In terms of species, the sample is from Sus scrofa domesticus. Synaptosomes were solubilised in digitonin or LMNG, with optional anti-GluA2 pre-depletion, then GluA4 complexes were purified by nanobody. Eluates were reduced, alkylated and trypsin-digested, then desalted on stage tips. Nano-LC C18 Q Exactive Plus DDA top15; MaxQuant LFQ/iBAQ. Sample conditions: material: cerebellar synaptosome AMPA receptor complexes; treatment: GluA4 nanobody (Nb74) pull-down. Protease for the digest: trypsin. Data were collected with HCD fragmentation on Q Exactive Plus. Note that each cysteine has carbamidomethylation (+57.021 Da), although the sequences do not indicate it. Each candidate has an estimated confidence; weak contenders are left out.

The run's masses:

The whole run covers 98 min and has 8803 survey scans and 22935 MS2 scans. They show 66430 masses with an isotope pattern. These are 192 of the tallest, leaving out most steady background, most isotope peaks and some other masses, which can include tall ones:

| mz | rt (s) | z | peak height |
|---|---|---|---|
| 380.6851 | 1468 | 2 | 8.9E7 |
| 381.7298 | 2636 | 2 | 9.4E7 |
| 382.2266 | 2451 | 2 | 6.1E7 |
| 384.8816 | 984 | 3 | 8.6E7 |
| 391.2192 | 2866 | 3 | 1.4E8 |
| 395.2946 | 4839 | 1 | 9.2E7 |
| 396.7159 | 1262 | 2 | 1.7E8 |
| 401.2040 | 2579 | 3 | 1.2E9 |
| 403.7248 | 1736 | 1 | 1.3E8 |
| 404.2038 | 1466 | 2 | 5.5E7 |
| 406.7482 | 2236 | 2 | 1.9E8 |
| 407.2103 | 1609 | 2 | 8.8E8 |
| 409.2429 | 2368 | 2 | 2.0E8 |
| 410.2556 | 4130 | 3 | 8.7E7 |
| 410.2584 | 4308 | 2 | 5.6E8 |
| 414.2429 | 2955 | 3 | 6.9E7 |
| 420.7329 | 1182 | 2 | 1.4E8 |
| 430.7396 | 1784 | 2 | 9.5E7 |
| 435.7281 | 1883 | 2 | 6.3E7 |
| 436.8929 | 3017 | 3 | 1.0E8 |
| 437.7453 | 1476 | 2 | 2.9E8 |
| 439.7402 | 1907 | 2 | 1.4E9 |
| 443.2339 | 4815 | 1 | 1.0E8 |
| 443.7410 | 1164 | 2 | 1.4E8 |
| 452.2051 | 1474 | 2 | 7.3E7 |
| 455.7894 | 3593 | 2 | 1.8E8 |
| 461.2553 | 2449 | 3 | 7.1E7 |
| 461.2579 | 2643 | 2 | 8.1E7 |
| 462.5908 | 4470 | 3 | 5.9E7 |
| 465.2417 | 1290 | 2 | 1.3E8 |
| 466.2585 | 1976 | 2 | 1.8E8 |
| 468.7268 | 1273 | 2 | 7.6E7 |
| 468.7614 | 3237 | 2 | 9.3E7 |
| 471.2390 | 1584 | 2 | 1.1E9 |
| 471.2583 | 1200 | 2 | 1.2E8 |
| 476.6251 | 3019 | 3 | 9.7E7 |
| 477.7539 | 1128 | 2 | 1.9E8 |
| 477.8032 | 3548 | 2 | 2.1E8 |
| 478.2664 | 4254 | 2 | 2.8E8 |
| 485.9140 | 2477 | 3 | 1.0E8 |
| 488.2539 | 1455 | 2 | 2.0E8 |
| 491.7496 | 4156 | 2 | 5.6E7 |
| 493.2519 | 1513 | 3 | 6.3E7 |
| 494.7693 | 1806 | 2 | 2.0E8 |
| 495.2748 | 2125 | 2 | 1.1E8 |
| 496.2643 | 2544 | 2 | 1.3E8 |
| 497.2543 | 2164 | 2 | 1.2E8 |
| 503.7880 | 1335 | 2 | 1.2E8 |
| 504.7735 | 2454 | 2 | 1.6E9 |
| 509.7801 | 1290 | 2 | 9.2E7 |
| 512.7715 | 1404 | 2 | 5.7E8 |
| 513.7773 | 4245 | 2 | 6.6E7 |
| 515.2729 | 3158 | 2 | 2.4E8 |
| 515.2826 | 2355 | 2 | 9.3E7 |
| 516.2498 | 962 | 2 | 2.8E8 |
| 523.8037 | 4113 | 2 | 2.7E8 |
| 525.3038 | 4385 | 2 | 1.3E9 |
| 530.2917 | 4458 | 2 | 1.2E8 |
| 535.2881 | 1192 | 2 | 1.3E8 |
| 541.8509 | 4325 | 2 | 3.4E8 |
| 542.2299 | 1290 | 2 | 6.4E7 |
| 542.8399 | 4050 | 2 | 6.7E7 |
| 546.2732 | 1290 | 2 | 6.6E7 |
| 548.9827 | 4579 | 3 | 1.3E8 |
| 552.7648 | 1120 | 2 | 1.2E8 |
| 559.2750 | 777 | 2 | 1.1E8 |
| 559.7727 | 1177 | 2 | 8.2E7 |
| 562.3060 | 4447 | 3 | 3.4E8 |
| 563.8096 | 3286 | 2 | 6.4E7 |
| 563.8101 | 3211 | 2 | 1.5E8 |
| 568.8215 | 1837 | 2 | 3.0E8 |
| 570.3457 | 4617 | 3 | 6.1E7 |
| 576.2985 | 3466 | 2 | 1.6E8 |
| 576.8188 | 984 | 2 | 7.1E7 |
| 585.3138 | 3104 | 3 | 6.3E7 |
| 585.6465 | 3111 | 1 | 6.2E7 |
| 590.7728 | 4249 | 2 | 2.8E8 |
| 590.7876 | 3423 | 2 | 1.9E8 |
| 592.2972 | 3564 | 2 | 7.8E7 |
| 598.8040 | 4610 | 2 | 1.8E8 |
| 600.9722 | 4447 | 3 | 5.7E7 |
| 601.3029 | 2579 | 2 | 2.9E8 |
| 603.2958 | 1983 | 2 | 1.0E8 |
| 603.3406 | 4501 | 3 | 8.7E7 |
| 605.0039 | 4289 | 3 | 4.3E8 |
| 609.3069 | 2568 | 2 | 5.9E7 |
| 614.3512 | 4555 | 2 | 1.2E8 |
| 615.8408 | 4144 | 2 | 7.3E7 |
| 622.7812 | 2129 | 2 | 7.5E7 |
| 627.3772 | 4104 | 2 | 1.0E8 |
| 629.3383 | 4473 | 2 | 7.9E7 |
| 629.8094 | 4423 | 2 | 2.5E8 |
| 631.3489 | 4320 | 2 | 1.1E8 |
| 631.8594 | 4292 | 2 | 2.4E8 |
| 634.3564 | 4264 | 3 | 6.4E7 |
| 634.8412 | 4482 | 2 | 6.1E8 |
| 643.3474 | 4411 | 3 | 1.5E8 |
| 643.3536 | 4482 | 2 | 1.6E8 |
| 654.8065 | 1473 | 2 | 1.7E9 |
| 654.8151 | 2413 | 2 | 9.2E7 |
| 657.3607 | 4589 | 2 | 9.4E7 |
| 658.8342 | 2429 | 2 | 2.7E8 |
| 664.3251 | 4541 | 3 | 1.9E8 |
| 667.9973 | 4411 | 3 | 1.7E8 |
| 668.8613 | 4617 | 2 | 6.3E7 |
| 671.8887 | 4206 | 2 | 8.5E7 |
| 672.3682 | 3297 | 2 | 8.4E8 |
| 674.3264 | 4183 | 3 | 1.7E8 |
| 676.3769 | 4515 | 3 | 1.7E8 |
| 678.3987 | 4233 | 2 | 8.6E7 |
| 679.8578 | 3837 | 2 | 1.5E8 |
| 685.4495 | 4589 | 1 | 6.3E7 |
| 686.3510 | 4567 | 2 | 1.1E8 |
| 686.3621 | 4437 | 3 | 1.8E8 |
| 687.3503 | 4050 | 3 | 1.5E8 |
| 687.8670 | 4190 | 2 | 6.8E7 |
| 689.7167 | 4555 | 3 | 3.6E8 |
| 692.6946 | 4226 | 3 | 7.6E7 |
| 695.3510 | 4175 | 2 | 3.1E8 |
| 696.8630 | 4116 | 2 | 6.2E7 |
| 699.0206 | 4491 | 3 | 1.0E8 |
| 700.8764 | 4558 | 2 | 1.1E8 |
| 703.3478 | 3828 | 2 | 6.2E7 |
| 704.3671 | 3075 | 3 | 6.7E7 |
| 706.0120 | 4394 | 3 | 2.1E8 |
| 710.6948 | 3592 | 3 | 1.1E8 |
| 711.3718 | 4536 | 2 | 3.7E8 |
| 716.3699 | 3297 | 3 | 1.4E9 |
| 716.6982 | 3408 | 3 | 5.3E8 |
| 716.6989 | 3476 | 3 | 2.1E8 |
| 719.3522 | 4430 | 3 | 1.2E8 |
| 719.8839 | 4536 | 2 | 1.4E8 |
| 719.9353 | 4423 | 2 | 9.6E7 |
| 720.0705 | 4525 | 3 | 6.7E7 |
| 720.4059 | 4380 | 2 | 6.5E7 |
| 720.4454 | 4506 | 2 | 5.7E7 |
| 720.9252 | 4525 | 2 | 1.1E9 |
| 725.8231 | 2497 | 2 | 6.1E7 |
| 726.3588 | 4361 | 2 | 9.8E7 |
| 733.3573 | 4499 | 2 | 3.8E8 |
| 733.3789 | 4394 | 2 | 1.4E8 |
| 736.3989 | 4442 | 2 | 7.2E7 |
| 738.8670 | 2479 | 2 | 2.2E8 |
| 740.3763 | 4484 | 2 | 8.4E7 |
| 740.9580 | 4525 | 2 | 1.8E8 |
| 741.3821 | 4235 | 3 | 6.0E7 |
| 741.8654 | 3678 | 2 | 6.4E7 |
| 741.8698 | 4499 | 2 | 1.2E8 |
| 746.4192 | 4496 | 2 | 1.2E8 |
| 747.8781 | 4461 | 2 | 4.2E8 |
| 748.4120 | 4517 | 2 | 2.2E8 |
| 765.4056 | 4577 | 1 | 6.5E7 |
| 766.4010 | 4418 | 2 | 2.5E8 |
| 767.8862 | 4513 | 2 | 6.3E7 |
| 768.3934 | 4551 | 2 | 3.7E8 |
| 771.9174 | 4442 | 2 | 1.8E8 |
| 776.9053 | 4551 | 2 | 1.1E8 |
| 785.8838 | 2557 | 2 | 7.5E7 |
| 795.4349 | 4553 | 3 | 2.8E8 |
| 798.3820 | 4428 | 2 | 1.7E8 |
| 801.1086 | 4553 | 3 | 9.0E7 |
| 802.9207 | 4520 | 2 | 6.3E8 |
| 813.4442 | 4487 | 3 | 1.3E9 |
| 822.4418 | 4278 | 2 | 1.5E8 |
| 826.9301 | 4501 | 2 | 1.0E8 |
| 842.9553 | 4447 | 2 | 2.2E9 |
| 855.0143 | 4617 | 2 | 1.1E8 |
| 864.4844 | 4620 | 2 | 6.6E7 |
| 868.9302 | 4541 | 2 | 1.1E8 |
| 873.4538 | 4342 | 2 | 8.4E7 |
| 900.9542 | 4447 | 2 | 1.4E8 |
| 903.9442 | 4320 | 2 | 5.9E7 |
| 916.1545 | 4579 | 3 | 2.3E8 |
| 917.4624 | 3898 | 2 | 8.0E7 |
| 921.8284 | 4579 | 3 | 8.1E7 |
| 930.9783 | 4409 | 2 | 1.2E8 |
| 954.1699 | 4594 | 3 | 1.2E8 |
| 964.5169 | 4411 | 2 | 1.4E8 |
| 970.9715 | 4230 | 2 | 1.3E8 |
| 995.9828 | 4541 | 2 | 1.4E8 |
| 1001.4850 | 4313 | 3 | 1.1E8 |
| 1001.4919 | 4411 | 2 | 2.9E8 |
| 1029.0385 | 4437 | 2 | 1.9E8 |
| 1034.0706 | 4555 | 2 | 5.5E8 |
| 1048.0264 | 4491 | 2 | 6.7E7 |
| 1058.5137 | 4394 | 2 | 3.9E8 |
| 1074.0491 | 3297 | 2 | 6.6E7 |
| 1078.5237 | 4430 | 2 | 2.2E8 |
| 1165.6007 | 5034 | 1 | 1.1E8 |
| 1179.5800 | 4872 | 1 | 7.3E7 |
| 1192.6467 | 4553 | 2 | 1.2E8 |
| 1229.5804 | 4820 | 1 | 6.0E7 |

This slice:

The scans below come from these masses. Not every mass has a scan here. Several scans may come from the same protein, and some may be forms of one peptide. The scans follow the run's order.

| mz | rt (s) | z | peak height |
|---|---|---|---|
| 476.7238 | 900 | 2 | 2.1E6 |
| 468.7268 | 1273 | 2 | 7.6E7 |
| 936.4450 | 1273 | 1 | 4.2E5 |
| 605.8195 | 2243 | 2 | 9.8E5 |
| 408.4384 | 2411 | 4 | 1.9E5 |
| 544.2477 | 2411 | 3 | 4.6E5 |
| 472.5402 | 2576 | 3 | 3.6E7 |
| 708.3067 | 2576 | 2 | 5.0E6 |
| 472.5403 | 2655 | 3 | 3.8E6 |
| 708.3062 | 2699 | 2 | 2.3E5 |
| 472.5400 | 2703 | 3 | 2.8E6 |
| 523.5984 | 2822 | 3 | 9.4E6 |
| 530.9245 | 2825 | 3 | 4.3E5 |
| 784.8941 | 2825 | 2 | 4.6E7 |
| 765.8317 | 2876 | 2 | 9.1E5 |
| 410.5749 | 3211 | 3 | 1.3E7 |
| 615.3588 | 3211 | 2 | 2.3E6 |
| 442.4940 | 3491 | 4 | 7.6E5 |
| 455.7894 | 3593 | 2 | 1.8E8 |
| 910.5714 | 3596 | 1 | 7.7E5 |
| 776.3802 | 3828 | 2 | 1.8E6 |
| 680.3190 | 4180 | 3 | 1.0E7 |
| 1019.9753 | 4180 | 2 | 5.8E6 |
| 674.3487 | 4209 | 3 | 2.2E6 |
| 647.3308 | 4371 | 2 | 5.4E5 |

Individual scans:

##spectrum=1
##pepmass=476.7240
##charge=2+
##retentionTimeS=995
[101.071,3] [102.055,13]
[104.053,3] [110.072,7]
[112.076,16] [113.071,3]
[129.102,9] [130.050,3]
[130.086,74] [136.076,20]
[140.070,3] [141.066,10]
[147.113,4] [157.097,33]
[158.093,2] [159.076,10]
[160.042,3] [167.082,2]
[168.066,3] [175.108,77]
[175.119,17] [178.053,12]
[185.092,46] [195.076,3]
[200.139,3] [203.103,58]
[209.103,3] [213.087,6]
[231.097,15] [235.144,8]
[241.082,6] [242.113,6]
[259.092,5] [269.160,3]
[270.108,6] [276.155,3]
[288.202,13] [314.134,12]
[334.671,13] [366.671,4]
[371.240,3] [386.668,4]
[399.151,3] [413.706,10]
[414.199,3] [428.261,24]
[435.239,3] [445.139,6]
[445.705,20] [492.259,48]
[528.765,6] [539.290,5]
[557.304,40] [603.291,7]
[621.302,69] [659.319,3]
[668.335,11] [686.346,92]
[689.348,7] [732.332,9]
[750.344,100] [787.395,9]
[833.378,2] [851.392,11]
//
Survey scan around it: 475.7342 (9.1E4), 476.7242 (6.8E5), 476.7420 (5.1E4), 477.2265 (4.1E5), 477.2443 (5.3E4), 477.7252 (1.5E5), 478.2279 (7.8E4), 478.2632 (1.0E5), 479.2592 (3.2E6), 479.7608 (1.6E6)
Likeliest peptide: TTEEGM(+15.99)IR, probability 0.99
Assignments: 102.055 is immonium E, 104.053 is immonium M, 158.093 is y1-NH3, 175.108 is a2, 175.119 is y1, 185.092 is b2-H2O, 203.103 is b2, 213.087 is internal TE-H2O, 231.097 is internal TE, 241.082 is internal EE-H2O, 259.092 is internal EE, 288.202 is y2, 314.134 is b3-H2O, 366.671 is y6-H2O 2+, 371.240 is y3-CH4SO, 428.261 is y4-CH4SO, 435.239 is y3, 492.259 is y4, 557.304 is y5-CH4SO, 603.291 is y5-H2O, 621.302 is y5, 686.346 is y6-CH4SO, 732.332 is y6-H2O, 750.344 is y6, 787.395 is y7-CH4SO, 833.378 is y7-H2O, 851.392 is y7

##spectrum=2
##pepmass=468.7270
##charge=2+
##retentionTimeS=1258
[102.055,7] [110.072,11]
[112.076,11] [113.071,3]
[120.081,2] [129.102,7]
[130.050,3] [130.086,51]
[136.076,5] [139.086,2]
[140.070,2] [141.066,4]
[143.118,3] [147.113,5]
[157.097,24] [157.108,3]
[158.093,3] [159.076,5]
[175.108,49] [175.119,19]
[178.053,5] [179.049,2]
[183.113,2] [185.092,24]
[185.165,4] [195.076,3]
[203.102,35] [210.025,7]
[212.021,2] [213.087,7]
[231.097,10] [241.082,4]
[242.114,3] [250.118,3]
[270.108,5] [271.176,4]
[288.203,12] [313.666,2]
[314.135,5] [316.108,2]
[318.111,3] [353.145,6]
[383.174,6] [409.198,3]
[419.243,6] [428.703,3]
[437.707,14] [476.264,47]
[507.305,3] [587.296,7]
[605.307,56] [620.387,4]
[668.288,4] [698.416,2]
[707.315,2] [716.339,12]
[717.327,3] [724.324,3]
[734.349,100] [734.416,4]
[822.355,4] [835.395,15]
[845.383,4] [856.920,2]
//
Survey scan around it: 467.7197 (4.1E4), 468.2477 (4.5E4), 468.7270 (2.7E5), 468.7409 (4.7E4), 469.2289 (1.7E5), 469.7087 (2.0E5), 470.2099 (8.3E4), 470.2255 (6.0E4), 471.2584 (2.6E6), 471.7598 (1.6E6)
Compared with scan 1, this peptide measures about 15.99 Da lighter. Shared peaks include scan 1's b2, y1 and y2. Moved by the same mass: scan 1's y3 to 419.243, y4 to 476.264, y5 to 605.307, y6 to 734.349, y7 to 835.395.
Likeliest peptide: TTEEGMIR, probability 0.99
Assignments: 102.055 is immonium E, 157.108 is y1-H2O, 158.093 is y1-NH3, 175.108 is a2, 175.119 is y1, 185.092 is b2-H2O, 203.102 is b2, 213.087 is internal TE-H2O, 231.097 is internal TE, 271.176 is y2-NH3, 288.203 is y2, 314.135 is b3-H2O, 318.111 is internal EGM, 409.198 is y7-H2O 2+, 419.243 is y3, 476.264 is y4, 587.296 is y5-H2O, 605.307 is y5, 716.339 is y6-H2O, 717.327 is y6-NH3, 734.349 is y6, 835.395 is y7

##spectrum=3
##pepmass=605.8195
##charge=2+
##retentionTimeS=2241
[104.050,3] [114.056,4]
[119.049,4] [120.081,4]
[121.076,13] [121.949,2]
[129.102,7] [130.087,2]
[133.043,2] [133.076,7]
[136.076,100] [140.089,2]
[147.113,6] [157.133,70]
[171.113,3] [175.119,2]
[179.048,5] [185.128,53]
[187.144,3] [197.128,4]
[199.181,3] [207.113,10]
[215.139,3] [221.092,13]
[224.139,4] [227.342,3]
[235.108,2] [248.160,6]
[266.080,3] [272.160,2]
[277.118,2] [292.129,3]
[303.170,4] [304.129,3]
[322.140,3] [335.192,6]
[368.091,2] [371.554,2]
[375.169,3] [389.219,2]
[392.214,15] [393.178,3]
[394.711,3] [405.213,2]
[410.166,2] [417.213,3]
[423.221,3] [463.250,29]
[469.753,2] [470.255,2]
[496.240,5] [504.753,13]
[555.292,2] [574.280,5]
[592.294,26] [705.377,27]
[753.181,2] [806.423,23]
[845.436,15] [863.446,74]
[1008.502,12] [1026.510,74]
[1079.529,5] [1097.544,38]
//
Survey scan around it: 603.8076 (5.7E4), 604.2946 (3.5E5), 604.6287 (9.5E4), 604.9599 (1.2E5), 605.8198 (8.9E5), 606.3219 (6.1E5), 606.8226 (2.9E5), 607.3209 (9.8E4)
Likeliest peptide: IAYGTLEAGSTK, probability 0.99
Assignments: 129.102 is y1-H2O, 130.087 is y1-NH3, 136.076 is immonium Y, 147.113 is y1, 157.133 is a2, 185.128 is b2, 187.144 is internal TL-CO, 197.128 is internal TL-H2O, 207.113 is internal AY-CO, 215.139 is internal TL, 221.092 is internal YG, 235.108 is internal AY, 248.160 is y2, 272.160 is internal GTL, 292.129 is internal AYG, 304.129 is internal YGT-H2O, 322.140 is internal YGT, 335.192 is y3, 392.214 is y4, 393.178 is internal AYGT, 394.711 is y8-H2O 2+, 405.213 is b4, 423.221 is y9-H2O 2+, 463.250 is y5, 504.753 is y10-H2O 2+, 574.280 is y6-H2O, 592.294 is y6, 705.377 is y7, 806.423 is y8, 845.436 is y9-H2O, 863.446 is y9, 1008.502 is y10-H2O, 1026.510 is y10, 1079.529 is y11-H2O, 1097.544 is y11

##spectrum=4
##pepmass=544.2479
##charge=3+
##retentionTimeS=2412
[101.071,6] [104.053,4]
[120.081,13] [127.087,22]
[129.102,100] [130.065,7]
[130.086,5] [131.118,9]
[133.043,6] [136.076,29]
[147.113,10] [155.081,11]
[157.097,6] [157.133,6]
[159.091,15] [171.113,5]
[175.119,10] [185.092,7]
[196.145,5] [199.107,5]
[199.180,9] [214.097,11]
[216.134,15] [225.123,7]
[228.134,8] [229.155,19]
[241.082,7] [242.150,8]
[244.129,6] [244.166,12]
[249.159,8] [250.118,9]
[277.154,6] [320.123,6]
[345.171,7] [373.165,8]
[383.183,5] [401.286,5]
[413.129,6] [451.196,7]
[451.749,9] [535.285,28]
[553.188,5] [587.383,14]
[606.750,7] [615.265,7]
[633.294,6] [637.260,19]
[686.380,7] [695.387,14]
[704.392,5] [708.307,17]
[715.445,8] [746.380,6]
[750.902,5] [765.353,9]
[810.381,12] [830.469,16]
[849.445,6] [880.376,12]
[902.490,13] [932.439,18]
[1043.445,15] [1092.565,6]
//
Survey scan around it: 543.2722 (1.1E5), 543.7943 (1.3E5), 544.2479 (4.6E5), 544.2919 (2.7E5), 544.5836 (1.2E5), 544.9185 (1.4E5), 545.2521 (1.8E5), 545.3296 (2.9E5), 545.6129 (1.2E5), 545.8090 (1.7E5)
Likeliest peptide: SKWWYDKGECGSK, probability 0.99
Assignments: 129.102 is y1-H2O, 130.086 is y1-NH3, 133.043 is immonium C(cam), 136.076 is immonium Y, 147.113 is y1, 159.091 is immonium W, 199.107 is b2-NH3, 216.134 is b2, 383.183 is y7 2+, 451.196 is y4, 606.750 is y10-NH3 2+, 615.265 is y10 2+, 637.260 is y6, 708.307 is y11 2+, 765.353 is y7, 880.376 is y8, 1043.445 is y9

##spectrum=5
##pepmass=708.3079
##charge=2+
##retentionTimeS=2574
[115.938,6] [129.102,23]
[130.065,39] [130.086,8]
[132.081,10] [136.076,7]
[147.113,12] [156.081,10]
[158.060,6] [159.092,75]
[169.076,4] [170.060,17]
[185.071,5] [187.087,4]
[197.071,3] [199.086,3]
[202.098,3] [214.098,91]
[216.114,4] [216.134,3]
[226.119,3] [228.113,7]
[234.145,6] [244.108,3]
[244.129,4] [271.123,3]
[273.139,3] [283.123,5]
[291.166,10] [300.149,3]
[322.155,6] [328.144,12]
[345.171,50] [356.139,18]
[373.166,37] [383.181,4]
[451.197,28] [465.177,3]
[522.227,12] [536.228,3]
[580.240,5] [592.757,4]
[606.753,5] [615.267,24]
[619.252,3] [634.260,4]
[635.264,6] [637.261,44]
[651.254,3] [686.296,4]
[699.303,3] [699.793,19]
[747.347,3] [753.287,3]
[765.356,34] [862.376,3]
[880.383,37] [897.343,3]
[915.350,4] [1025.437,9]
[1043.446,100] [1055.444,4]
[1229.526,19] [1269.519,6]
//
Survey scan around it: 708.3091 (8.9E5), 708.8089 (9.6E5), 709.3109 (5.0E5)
Against scan 4, the neutral mass is about 215.12 Da lighter. Recurring here: scan 4's y1, y4, y6, y7, y7 2+, y8, y9 and y10 2+.
Likeliest peptide: WWYDKGECGSK, probability 0.99
Assignments: 129.102 is y1-H2O, 130.086 is y1-NH3, 136.076 is immonium Y, 147.113 is y1, 159.092 is immonium W, 216.134 is y2-H2O, 234.145 is y2, 244.129 is internal DK, 291.166 is y3, 345.171 is a2, 373.166 is b2, 383.181 is y7 2+, 451.197 is y4, 465.177 is internal WYD, 522.227 is y9 2+, 536.228 is b3, 580.240 is y5, 606.753 is y10-NH3 2+, 615.267 is y10 2+, 619.252 is y6-H2O, 637.261 is y6, 651.254 is b4, 699.303 is precursor-H2O 2+, 699.793 is precursor-NH3 2+, 747.347 is y7-H2O, 765.356 is y7, 862.376 is y8-H2O, 880.383 is y8, 1025.437 is y9-H2O, 1043.446 is y9, 1229.526 is y10

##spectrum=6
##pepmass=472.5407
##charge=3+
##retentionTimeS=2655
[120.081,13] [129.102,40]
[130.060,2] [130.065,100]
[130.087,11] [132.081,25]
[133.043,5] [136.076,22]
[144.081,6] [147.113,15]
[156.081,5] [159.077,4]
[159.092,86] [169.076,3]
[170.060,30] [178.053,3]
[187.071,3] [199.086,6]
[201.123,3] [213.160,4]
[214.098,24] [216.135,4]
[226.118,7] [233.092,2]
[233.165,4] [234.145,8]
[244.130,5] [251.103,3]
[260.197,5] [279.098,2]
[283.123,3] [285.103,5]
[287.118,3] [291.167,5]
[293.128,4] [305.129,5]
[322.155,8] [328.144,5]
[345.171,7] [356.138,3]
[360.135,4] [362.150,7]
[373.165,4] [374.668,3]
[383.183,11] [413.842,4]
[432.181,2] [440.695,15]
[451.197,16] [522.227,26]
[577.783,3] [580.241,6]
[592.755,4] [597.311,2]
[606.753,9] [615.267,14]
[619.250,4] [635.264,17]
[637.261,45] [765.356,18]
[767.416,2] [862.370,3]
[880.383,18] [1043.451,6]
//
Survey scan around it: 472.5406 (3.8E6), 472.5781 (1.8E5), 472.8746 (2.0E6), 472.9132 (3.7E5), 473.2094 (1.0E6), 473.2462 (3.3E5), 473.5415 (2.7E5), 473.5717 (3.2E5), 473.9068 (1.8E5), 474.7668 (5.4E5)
Same neutral mass as scan 5, at another charge. Shared peaks include that scan's y5, y6, y7, y7 2+, y8, y9, y9 2+ and y10 2+.
Likeliest peptide: WWYDKGECGSK, probability 0.99
Assignments: 129.102 is y1-H2O, 130.087 is y1-NH3, 133.043 is immonium C(cam), 136.076 is immonium Y, 147.113 is y1, 159.077 is internal GE-CO, 159.092 is immonium W, 187.071 is internal GE, 216.135 is y2-H2O, 234.145 is y2, 244.130 is internal DK, 251.103 is internal YD-CO, 279.098 is internal YD, 291.167 is y3, 345.171 is a2, 373.165 is b2, 374.668 is y7-NH3 2+, 383.183 is y7 2+, 432.181 is y8-NH3 2+, 440.695 is y8 2+, 451.197 is y4, 522.227 is y9 2+, 580.241 is y5, 606.753 is y10-NH3 2+, 615.267 is y10 2+, 619.250 is y6-H2O, 637.261 is y6, 765.356 is y7, 862.370 is y8-H2O, 880.383 is y8, 1043.451 is y9

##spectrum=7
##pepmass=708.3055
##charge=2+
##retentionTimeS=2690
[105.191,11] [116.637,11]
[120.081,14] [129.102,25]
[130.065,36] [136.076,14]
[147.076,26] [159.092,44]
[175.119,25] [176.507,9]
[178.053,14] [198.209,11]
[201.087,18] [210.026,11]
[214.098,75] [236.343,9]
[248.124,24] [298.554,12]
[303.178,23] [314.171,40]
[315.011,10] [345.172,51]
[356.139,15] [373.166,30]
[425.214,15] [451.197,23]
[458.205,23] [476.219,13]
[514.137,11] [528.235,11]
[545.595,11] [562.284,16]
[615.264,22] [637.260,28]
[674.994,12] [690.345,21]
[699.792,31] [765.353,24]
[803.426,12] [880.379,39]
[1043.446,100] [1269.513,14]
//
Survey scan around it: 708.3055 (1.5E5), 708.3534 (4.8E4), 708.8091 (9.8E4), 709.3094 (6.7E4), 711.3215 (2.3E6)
The same neutral mass as scan 6, in a different charge state. Recurring here: scan 6's b2, y4, y6, y7, y8, y9 and y10 2+.
Likeliest peptide: WWYDKGECGSK, probability 0.99
Assignments: 129.102 is y1-H2O, 136.076 is immonium Y, 159.092 is immonium W, 345.172 is a2, 373.166 is b2, 451.197 is y4, 615.264 is y10 2+, 637.260 is y6, 699.792 is precursor-NH3 2+, 765.353 is y7, 880.379 is y8, 1043.446 is y9, 1269.513 is b10

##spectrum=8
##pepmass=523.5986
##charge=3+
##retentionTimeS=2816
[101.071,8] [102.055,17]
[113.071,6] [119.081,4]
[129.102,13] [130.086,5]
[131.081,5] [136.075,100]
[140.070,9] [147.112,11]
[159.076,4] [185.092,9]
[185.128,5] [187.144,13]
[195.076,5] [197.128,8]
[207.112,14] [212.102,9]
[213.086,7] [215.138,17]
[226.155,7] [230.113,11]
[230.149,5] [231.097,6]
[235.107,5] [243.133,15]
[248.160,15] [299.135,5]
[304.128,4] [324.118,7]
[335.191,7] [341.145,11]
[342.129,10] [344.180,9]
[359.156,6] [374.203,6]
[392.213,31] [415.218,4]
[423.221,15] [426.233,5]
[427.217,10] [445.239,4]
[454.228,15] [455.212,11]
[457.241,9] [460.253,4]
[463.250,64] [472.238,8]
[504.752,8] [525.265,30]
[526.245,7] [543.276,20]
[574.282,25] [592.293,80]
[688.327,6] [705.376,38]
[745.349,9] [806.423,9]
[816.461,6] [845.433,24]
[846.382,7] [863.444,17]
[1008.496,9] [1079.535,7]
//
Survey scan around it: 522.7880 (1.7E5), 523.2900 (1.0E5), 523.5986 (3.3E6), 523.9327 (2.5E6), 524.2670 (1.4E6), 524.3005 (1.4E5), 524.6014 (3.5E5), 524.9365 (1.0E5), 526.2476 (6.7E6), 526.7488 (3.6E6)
Compared with scan 3, the neutral mass is about 358.15 Da heavier. The peaks in common include scan 3's y2, y3, y4, y5, y6, y7, y8 and y9. Shifted by that mass: that scan's b2 to 543.276 (b5 here).
Likeliest peptide: QTEIAYGTLEAGSTK, probability 0.99
Assignments: 101.071 is a1, 102.055 is immonium E, 129.102 is y1-H2O, 130.086 is y1-NH3, 131.081 is internal GT-CO, 136.075 is immonium Y, 147.112 is y1, 159.076 is internal GT, 185.128 is internal IA, 187.144 is internal TL-CO, 197.128 is internal TL-H2O, 207.112 is internal AY-CO, 212.102 is b2-H2O, 213.086 is b2-NH3, 215.138 is internal TL, 230.113 is b2, 230.149 is y2-H2O, 231.097 is internal TE, 235.107 is internal AY, 243.133 is internal EI, 248.160 is y2, 335.191 is y3, 341.145 is b3-H2O, 342.129 is b3-NH3, 344.180 is internal TEI, 359.156 is b3, 374.203 is y4-H2O, 392.213 is y4, 415.218 is internal TEIA, 423.221 is y9-H2O 2+, 445.239 is y5-H2O, 454.228 is b4-H2O, 455.212 is b4-NH3, 463.250 is y5, 472.238 is b4, 504.752 is y10-H2O 2+, 525.265 is b5-H2O, 526.245 is b5-NH3, 543.276 is b5, 574.282 is y6-H2O, 592.293 is y6, 688.327 is b6-H2O, 705.376 is y7, 745.349 is b7-H2O, 806.423 is y8, 845.433 is y9-H2O, 863.444 is y9, 1008.496 is y10-H2O, 1079.535 is y11-H2O

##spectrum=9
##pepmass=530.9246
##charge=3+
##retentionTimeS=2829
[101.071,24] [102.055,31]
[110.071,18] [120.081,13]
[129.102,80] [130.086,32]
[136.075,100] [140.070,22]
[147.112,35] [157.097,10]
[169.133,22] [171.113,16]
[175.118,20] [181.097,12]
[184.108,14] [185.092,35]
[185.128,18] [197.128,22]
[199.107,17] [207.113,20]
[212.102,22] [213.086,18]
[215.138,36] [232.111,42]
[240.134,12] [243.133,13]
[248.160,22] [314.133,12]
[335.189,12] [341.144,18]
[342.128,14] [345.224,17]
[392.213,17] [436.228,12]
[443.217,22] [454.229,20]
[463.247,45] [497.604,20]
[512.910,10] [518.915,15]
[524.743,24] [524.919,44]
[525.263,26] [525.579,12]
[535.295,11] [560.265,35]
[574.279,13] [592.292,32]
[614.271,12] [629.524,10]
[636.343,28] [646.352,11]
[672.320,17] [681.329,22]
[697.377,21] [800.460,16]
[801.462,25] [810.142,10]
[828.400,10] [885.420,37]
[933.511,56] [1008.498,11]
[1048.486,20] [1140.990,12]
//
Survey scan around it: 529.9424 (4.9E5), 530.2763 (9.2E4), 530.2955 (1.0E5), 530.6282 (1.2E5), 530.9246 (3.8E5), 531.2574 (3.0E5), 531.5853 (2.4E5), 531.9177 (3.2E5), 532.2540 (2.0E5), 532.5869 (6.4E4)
Relative to scan 8, the neutral mass is about 21.98 Da heavier. Shared peaks include scan 8's y1, y2, y3, y4 and y5. Moved by the same mass: that scan's y6 to 614.271, y8 to 828.400, y9 to 885.420.
Likeliest peptide: QTEIAYGTLEAGSTK plus a sodium ion in place of a proton (+21.982 Da), site not determined, probability 0.90
Assignments: 101.071 is a1, 102.055 is immonium E, 129.102 is y1-H2O, 130.086 is y1-NH3, 136.075 is immonium Y, 147.112 is y1, 185.128 is internal IA, 197.128 is internal TL-H2O, 212.102 is b2-H2O, 213.086 is b2-NH3, 215.138 is internal TL, 243.133 is internal EI, 248.160 is y2, 335.189 is y3, 341.144 is b3-H2O, 342.128 is b3-NH3, 392.213 is y4, 443.217 is y9 2+, 454.229 is b4-H2O, 463.247 is y5, 524.743 is y10 2+, 524.919 is precursor-H2O 3+, 525.263 is b5-H2O, 560.265 is y11 2+, 614.271 is y6, 672.320 is y13-H2O 2+, 681.329 is y13 2+, 828.400 is y8, 885.420 is y9, 1048.486 is y10

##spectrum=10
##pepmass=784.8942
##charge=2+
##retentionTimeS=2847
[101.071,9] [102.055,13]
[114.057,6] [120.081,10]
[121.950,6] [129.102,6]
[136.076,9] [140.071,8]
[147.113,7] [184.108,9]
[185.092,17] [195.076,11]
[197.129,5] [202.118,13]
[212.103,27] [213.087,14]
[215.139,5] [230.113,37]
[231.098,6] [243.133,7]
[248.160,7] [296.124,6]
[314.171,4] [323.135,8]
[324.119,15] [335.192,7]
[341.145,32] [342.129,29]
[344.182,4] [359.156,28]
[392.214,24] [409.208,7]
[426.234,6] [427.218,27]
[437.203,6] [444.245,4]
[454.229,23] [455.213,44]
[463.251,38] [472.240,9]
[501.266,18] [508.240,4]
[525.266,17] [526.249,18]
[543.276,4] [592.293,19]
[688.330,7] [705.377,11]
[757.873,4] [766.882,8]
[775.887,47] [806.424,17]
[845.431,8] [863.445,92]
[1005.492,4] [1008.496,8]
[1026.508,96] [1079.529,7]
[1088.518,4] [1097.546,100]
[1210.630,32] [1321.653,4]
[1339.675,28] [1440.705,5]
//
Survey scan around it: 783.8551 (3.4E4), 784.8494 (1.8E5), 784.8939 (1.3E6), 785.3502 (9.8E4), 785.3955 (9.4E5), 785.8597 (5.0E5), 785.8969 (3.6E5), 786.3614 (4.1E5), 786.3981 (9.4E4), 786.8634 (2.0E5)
Same neutral mass as scan 8, in a different charge state. Shared peaks include that scan's y2, y3, y4, y5, y6, y7, y8 and y9.
Likeliest peptide: QTEIAYGTLEAGSTK, probability 0.99
Assignments: 101.071 is a1, 102.055 is immonium E, 129.102 is y1-H2O, 136.076 is immonium Y, 147.113 is y1, 197.129 is internal TL-H2O, 202.118 is a2, 212.103 is b2-H2O, 213.087 is b2-NH3, 215.139 is internal TL, 230.113 is b2, 231.098 is internal TE, 243.133 is internal EI, 248.160 is y2, 314.171 is internal EIA, 335.192 is y3, 341.145 is b3-H2O, 342.129 is b3-NH3, 344.182 is internal TEI, 359.156 is b3, 392.214 is y4, 444.245 is a4, 454.229 is b4-H2O, 455.213 is b4-NH3, 463.251 is y5, 472.240 is b4, 525.266 is b5-H2O, 526.249 is b5-NH3, 543.276 is b5, 592.293 is y6, 688.330 is b6-H2O, 705.377 is y7, 775.887 is precursor-H2O 2+, 806.424 is y8, 845.431 is y9-H2O, 863.445 is y9, 1008.496 is y10-H2O, 1026.508 is y10, 1079.529 is y11-H2O, 1088.518 is b10-H2O, 1097.546 is y11, 1210.630 is y12, 1339.675 is y13

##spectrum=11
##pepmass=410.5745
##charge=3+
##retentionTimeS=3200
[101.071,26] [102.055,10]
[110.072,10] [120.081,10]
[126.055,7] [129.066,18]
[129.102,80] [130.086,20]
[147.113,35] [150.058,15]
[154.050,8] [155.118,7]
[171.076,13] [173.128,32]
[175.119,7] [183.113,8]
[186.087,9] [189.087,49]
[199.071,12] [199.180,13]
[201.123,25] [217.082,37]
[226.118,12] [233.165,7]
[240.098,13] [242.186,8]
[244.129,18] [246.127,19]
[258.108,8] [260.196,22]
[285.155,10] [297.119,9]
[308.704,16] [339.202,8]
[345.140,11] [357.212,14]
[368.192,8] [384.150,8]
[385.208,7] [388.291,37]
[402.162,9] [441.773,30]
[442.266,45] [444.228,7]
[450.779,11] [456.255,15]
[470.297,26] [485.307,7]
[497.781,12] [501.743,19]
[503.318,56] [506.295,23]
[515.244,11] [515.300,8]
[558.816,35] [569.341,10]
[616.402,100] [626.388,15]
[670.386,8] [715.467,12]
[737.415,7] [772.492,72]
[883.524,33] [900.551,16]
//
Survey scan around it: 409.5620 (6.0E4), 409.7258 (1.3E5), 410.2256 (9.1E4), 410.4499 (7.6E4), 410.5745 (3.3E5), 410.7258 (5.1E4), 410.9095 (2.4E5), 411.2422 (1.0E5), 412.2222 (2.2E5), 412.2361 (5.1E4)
Likeliest peptide: LSEQGVLDKLK, probability 0.99
Assignments: 101.071 is immonium Q, 102.055 is immonium E, 129.102 is y1-H2O, 130.086 is y1-NH3, 147.113 is y1, 173.128 is a2, 183.113 is b2-H2O, 186.087 is internal QG, 189.087 is internal SE-CO, 199.071 is internal SE-H2O, 201.123 is b2, 217.082 is internal SE, 240.098 is internal EQ-H2O, 242.186 is y2-H2O, 244.129 is internal DK, 258.108 is internal EQ, 260.196 is y2, 285.155 is internal QGV, 308.704 is y5 2+, 345.140 is internal SEQ, 357.212 is internal LDK, 385.208 is internal GVLD, 388.291 is y3, 402.162 is internal SEQG, 441.773 is y8-H2O 2+, 442.266 is y8-NH3 2+, 450.779 is y8 2+, 470.297 is internal LDKL, 485.307 is y4-H2O, 503.318 is y4, 506.295 is y9-H2O 2+, 515.244 is b5, 515.300 is y9 2+, 558.816 is y10 2+, 616.402 is y5, 715.467 is y6, 772.492 is y7, 883.524 is y8-NH3, 900.551 is y8

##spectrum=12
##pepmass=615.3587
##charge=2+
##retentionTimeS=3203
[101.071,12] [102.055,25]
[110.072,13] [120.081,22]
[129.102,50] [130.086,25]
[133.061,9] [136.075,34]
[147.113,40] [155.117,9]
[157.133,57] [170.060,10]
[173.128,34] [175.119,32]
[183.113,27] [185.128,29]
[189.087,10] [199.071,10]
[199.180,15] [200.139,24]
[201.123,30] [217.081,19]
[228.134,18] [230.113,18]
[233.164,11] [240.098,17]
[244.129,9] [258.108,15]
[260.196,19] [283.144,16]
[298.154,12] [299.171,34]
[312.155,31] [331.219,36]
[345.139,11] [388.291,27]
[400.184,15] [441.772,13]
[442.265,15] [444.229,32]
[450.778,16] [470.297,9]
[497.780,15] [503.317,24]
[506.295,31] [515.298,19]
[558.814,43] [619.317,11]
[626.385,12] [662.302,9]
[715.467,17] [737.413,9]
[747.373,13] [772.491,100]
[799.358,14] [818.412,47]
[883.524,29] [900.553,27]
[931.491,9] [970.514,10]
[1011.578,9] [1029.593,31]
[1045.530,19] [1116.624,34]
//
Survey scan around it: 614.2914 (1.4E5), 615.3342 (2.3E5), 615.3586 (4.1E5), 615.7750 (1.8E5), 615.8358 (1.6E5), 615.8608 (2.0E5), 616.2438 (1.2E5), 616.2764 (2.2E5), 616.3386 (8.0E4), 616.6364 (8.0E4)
Same neutral mass as scan 11, in a different charge state and at about the same time. Recurring here: that scan's y3, y4, y6, y7, y8, y8 2+, y9 2+ and y10 2+.
Likeliest peptide: LSEQGVLDKLK, probability 0.99
Assignments: 101.071 is immonium Q, 102.055 is immonium E, 129.102 is y1-H2O, 130.086 is y1-NH3, 147.113 is y1, 173.128 is a2, 183.113 is b2-H2O, 189.087 is internal SE-CO, 199.071 is internal SE-H2O, 201.123 is b2, 217.081 is internal SE, 230.113 is internal EQ-CO, 240.098 is internal EQ-H2O, 244.129 is internal DK, 258.108 is internal EQ, 260.196 is y2, 312.155 is b3-H2O, 345.139 is internal SEQ, 388.291 is y3, 441.772 is y8-H2O 2+, 442.265 is y8-NH3 2+, 450.778 is y8 2+, 470.297 is internal LDKL, 503.317 is y4, 506.295 is y9-H2O 2+, 515.298 is y9 2+, 558.814 is y10 2+, 715.467 is y6, 772.491 is y7, 883.524 is y8-NH3, 900.553 is y8, 970.514 is b9, 1011.578 is y9-H2O, 1029.593 is y9, 1116.624 is y10

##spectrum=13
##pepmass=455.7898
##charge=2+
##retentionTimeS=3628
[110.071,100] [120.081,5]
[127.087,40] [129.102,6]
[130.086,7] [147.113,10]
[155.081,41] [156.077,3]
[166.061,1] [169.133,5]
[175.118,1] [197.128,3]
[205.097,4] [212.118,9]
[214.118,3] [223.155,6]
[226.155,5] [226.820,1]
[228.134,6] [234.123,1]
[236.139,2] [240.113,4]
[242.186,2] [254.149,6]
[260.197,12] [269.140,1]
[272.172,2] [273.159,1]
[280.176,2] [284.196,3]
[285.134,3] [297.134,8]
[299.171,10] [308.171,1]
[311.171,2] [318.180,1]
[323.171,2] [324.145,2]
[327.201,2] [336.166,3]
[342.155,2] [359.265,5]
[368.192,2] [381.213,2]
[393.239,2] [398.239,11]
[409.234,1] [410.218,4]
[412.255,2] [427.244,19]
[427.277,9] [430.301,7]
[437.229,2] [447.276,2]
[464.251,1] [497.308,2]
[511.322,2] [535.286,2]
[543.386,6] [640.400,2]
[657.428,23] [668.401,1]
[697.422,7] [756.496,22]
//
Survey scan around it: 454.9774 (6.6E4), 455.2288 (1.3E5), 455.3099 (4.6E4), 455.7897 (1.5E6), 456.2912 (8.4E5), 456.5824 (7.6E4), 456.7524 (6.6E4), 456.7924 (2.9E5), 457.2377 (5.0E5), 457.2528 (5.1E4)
Likeliest peptide: GPVNLAVLK, probability 0.99
Assignments: 127.087 is a2, 129.102 is y1-H2O, 130.086 is y1-NH3, 147.113 is y1, 155.081 is b2, 169.133 is internal PV-CO, 197.128 is internal PV, 214.118 is internal VN, 226.155 is a3, 228.134 is internal NL, 236.139 is b3-H2O, 242.186 is y2-H2O, 254.149 is b3, 260.197 is y2, 284.196 is internal LAV, 299.171 is internal NLA, 311.171 is internal PVN, 327.201 is internal VNL, 359.265 is y3, 368.192 is b4, 398.239 is internal VNLA, 427.277 is y8 2+, 430.301 is y4, 447.276 is precursor-NH3 2+, 464.251 is b5-NH3, 535.286 is b6-NH3, 543.386 is y5, 640.400 is y6-NH3, 657.428 is y6, 756.496 is y7

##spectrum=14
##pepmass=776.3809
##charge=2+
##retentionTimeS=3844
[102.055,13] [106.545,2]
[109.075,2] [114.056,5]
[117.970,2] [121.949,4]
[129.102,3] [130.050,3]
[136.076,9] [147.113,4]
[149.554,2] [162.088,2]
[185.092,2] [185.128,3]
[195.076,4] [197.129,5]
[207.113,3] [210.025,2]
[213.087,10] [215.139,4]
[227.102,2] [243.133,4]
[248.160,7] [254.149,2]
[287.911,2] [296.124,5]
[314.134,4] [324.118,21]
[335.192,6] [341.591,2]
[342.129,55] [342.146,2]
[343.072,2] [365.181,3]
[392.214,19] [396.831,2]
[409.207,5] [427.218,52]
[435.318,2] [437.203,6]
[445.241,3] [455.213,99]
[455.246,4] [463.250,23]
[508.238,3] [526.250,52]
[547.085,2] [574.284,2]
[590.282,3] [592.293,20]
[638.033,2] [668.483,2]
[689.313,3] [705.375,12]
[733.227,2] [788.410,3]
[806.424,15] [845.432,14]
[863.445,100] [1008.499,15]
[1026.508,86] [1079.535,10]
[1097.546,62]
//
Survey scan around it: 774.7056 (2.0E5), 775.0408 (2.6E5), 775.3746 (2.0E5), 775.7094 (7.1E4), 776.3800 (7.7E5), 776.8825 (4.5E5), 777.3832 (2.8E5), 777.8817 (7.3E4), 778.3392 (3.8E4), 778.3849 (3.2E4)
Against scan 10, the neutral mass is about 17.03 Da lighter. Shared peaks include that scan's y4, y5, y6, y7, y8, y9, y10 and y11. Shifted by that mass: scan 10's b2 to 213.087, b3 to 342.129, b4 to 455.213, b5 to 526.250.
Likeliest peptide: (-17.03)-QTEIAYGTLEAGSTK, probability 0.99
Assignments: 102.055 is immonium E, 129.102 is y1-H2O, 136.076 is immonium Y, 147.113 is y1, 185.092 is a2, 185.128 is internal IA, 195.076 is b2-H2O, 197.129 is internal TL-H2O, 213.087 is b2, 215.139 is internal TL, 243.133 is internal EI, 248.160 is y2, 314.134 is a3, 324.118 is b3-H2O, 335.192 is y3, 342.129 is b3, 392.214 is y4, 427.218 is a4, 437.203 is b4-H2O, 445.241 is y5-H2O, 455.213 is b4, 463.250 is y5, 508.238 is b5-H2O, 526.250 is b5, 574.284 is y6-H2O, 592.293 is y6, 689.313 is b6, 705.375 is y7, 788.410 is y8-H2O, 806.424 is y8, 845.432 is y9-H2O, 863.445 is y9, 1008.499 is y10-H2O, 1026.508 is y10, 1079.535 is y11-H2O, 1097.546 is y11

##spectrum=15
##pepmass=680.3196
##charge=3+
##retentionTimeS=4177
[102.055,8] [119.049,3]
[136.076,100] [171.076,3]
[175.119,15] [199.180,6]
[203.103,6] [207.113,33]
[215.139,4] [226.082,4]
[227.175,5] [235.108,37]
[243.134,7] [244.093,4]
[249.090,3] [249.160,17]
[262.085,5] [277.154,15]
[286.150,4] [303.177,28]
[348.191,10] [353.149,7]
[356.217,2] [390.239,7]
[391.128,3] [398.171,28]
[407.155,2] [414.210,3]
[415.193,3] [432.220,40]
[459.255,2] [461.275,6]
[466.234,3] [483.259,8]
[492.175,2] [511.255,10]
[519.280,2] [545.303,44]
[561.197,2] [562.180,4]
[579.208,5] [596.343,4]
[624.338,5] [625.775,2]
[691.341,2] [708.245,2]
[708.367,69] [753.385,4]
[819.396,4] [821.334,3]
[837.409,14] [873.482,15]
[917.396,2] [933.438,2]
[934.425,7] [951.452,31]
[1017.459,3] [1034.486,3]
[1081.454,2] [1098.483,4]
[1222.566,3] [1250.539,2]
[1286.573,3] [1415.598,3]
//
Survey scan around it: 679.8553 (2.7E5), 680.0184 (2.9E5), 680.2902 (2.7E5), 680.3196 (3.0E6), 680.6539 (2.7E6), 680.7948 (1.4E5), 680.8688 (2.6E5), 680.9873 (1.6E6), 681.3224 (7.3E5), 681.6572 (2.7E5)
Likeliest peptide: YAYLLESTM(+15.99)NEYIEQR, probability 0.99
Assignments: 102.055 is immonium E, 136.076 is immonium Y, 175.119 is y1, 199.180 is internal LL-CO, 207.113 is a2, 215.139 is internal LE-CO, 226.082 is internal NE-H2O, 227.175 is internal LL, 235.108 is b2, 243.134 is internal LE, 244.093 is internal NE, 249.090 is internal TM(+15.99), 249.160 is internal YL-CO, 262.085 is internal M(+15.99)N, 277.154 is internal YL, 286.150 is y2-NH3, 303.177 is y2, 348.191 is internal AYL, 356.217 is internal LLE, 390.239 is internal YLL, 391.128 is internal M(+15.99)NE, 398.171 is b3, 407.155 is internal NEY, 414.210 is y3-H2O, 415.193 is y3-NH3, 432.220 is y3, 461.275 is internal AYLL, 483.259 is a4, 492.175 is internal TM(+15.99)NE, 511.255 is b4, 519.280 is internal YLLE, 545.303 is y4, 596.343 is a5, 624.338 is b5, 691.341 is y5-NH3, 708.367 is y5, 753.385 is b6, 819.396 is y6-H2O, 837.409 is y6, 933.438 is y7-H2O, 934.425 is y7-NH3, 951.452 is y7, 1034.486 is y8-CH4SO, 1081.454 is y8-NH3, 1098.483 is y8, 1222.566 is y10-CH4SO, 1286.573 is y10, 1415.598 is y11

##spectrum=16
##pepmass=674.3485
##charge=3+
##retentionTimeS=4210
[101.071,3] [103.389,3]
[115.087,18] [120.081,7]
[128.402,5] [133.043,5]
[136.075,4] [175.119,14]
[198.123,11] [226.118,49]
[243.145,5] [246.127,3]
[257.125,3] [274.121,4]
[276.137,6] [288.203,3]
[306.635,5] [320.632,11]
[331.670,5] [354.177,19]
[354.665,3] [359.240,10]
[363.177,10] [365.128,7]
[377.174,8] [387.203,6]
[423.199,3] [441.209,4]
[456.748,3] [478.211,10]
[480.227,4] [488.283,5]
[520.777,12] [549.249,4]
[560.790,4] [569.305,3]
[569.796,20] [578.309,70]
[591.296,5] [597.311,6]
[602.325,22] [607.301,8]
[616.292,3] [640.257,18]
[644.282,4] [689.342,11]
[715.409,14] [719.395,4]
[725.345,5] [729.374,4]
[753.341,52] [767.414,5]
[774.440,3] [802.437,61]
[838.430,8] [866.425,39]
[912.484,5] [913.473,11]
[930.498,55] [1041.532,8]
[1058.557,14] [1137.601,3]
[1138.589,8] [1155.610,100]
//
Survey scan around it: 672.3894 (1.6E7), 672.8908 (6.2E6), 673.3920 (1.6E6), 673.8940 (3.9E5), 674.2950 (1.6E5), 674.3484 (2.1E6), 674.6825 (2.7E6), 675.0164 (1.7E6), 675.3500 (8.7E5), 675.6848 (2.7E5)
Likeliest peptide: M(+15.99)KGFCLIPQQSINEAIR, probability 0.99
Assignments: 101.071 is immonium Q, 120.081 is immonium F, 133.043 is immonium C(cam), 175.119 is y1, 198.123 is internal PQ-CO, 226.118 is internal PQ, 246.127 is internal CL-CO, 257.125 is internal QQ, 274.121 is internal CL, 276.137 is b2, 288.203 is y2, 320.632 is b5 2+, 354.177 is internal PQQ, 359.240 is y3, 365.128 is internal GFC, 377.174 is b6 2+, 387.203 is internal CLI, 441.209 is internal PQQS, 456.748 is y8-H2O 2+, 478.211 is internal GFCL, 480.227 is b4, 488.283 is y4, 520.777 is y9-H2O 2+, 569.305 is y10-H2O 2+, 569.796 is y10-NH3 2+, 578.309 is y10 2+, 602.325 is y5, 640.257 is b5, 689.342 is b6-CH4SO, 715.409 is y6, 725.345 is a6, 753.341 is b6, 802.437 is y7, 838.430 is a7, 866.425 is b7, 912.484 is y8-H2O, 913.473 is y8-NH3, 930.498 is y8, 1041.532 is y9-NH3, 1058.557 is y9, 1137.601 is y10-H2O, 1138.589 is y10-NH3, 1155.610 is y10

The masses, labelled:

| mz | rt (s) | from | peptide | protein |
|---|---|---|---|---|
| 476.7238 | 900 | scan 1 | TTEEGM(+15.99)IR | GRIA1 |
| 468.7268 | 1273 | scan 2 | TTEEGMIR | GRIA1 |
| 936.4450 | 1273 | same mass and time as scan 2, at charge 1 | TTEEGMIR | GRIA1 |
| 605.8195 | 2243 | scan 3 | IAYGTLEAGSTK | GRIA1 |
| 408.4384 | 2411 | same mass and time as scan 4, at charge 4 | SKWWYDKGECGSK | GRIA1 |
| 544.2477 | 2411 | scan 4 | SKWWYDKGECGSK | GRIA1 |
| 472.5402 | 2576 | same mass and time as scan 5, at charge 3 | WWYDKGECGSK | GRIA1 |
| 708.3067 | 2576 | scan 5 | WWYDKGECGSK | GRIA1 |
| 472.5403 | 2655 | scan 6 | WWYDKGECGSK | GRIA1 |
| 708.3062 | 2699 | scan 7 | WWYDKGECGSK | GRIA1 |
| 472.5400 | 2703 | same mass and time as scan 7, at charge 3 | WWYDKGECGSK | GRIA1 |
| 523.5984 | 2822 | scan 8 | QTEIAYGTLEAGSTK | GRIA1 |
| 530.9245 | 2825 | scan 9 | QTEIAYGTLEAGSTK, carrying a sodium ion in place of a proton (+21.982 Da) at an undetermined site | GRIA1 |
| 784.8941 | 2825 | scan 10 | QTEIAYGTLEAGSTK | GRIA1 |
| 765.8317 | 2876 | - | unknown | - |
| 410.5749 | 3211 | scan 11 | LSEQGVLDKLK | GRIA1 |
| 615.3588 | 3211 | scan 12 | LSEQGVLDKLK | GRIA1 |
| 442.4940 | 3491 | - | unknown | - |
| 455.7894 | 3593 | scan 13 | GPVNLAVLK | GRIA1 |
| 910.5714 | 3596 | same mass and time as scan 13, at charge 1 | GPVNLAVLK | GRIA1 |
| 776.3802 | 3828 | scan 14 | (-17.03)-QTEIAYGTLEAGSTK | GRIA1 |
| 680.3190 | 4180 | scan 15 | YAYLLESTM(+15.99)NEYIEQR | GRIA1 |
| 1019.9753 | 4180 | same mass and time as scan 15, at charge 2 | YAYLLESTM(+15.99)NEYIEQR | GRIA1 |
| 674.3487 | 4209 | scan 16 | M(+15.99)KGFCLIPQQSINEAIR | GRIA1 |
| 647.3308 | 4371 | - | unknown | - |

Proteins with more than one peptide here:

- Scans 1, 2, 3, 4, 5, 6, 7, 8, 9, 10, 11, 12, 13, 14, 15 and 16: 9 peptides of Glutamate receptor (GRIA1, A0A8D1UTC3). These scans cover residues 656-670, 699-706, 714-729, 758-790 and 839-855 of its 906 residues.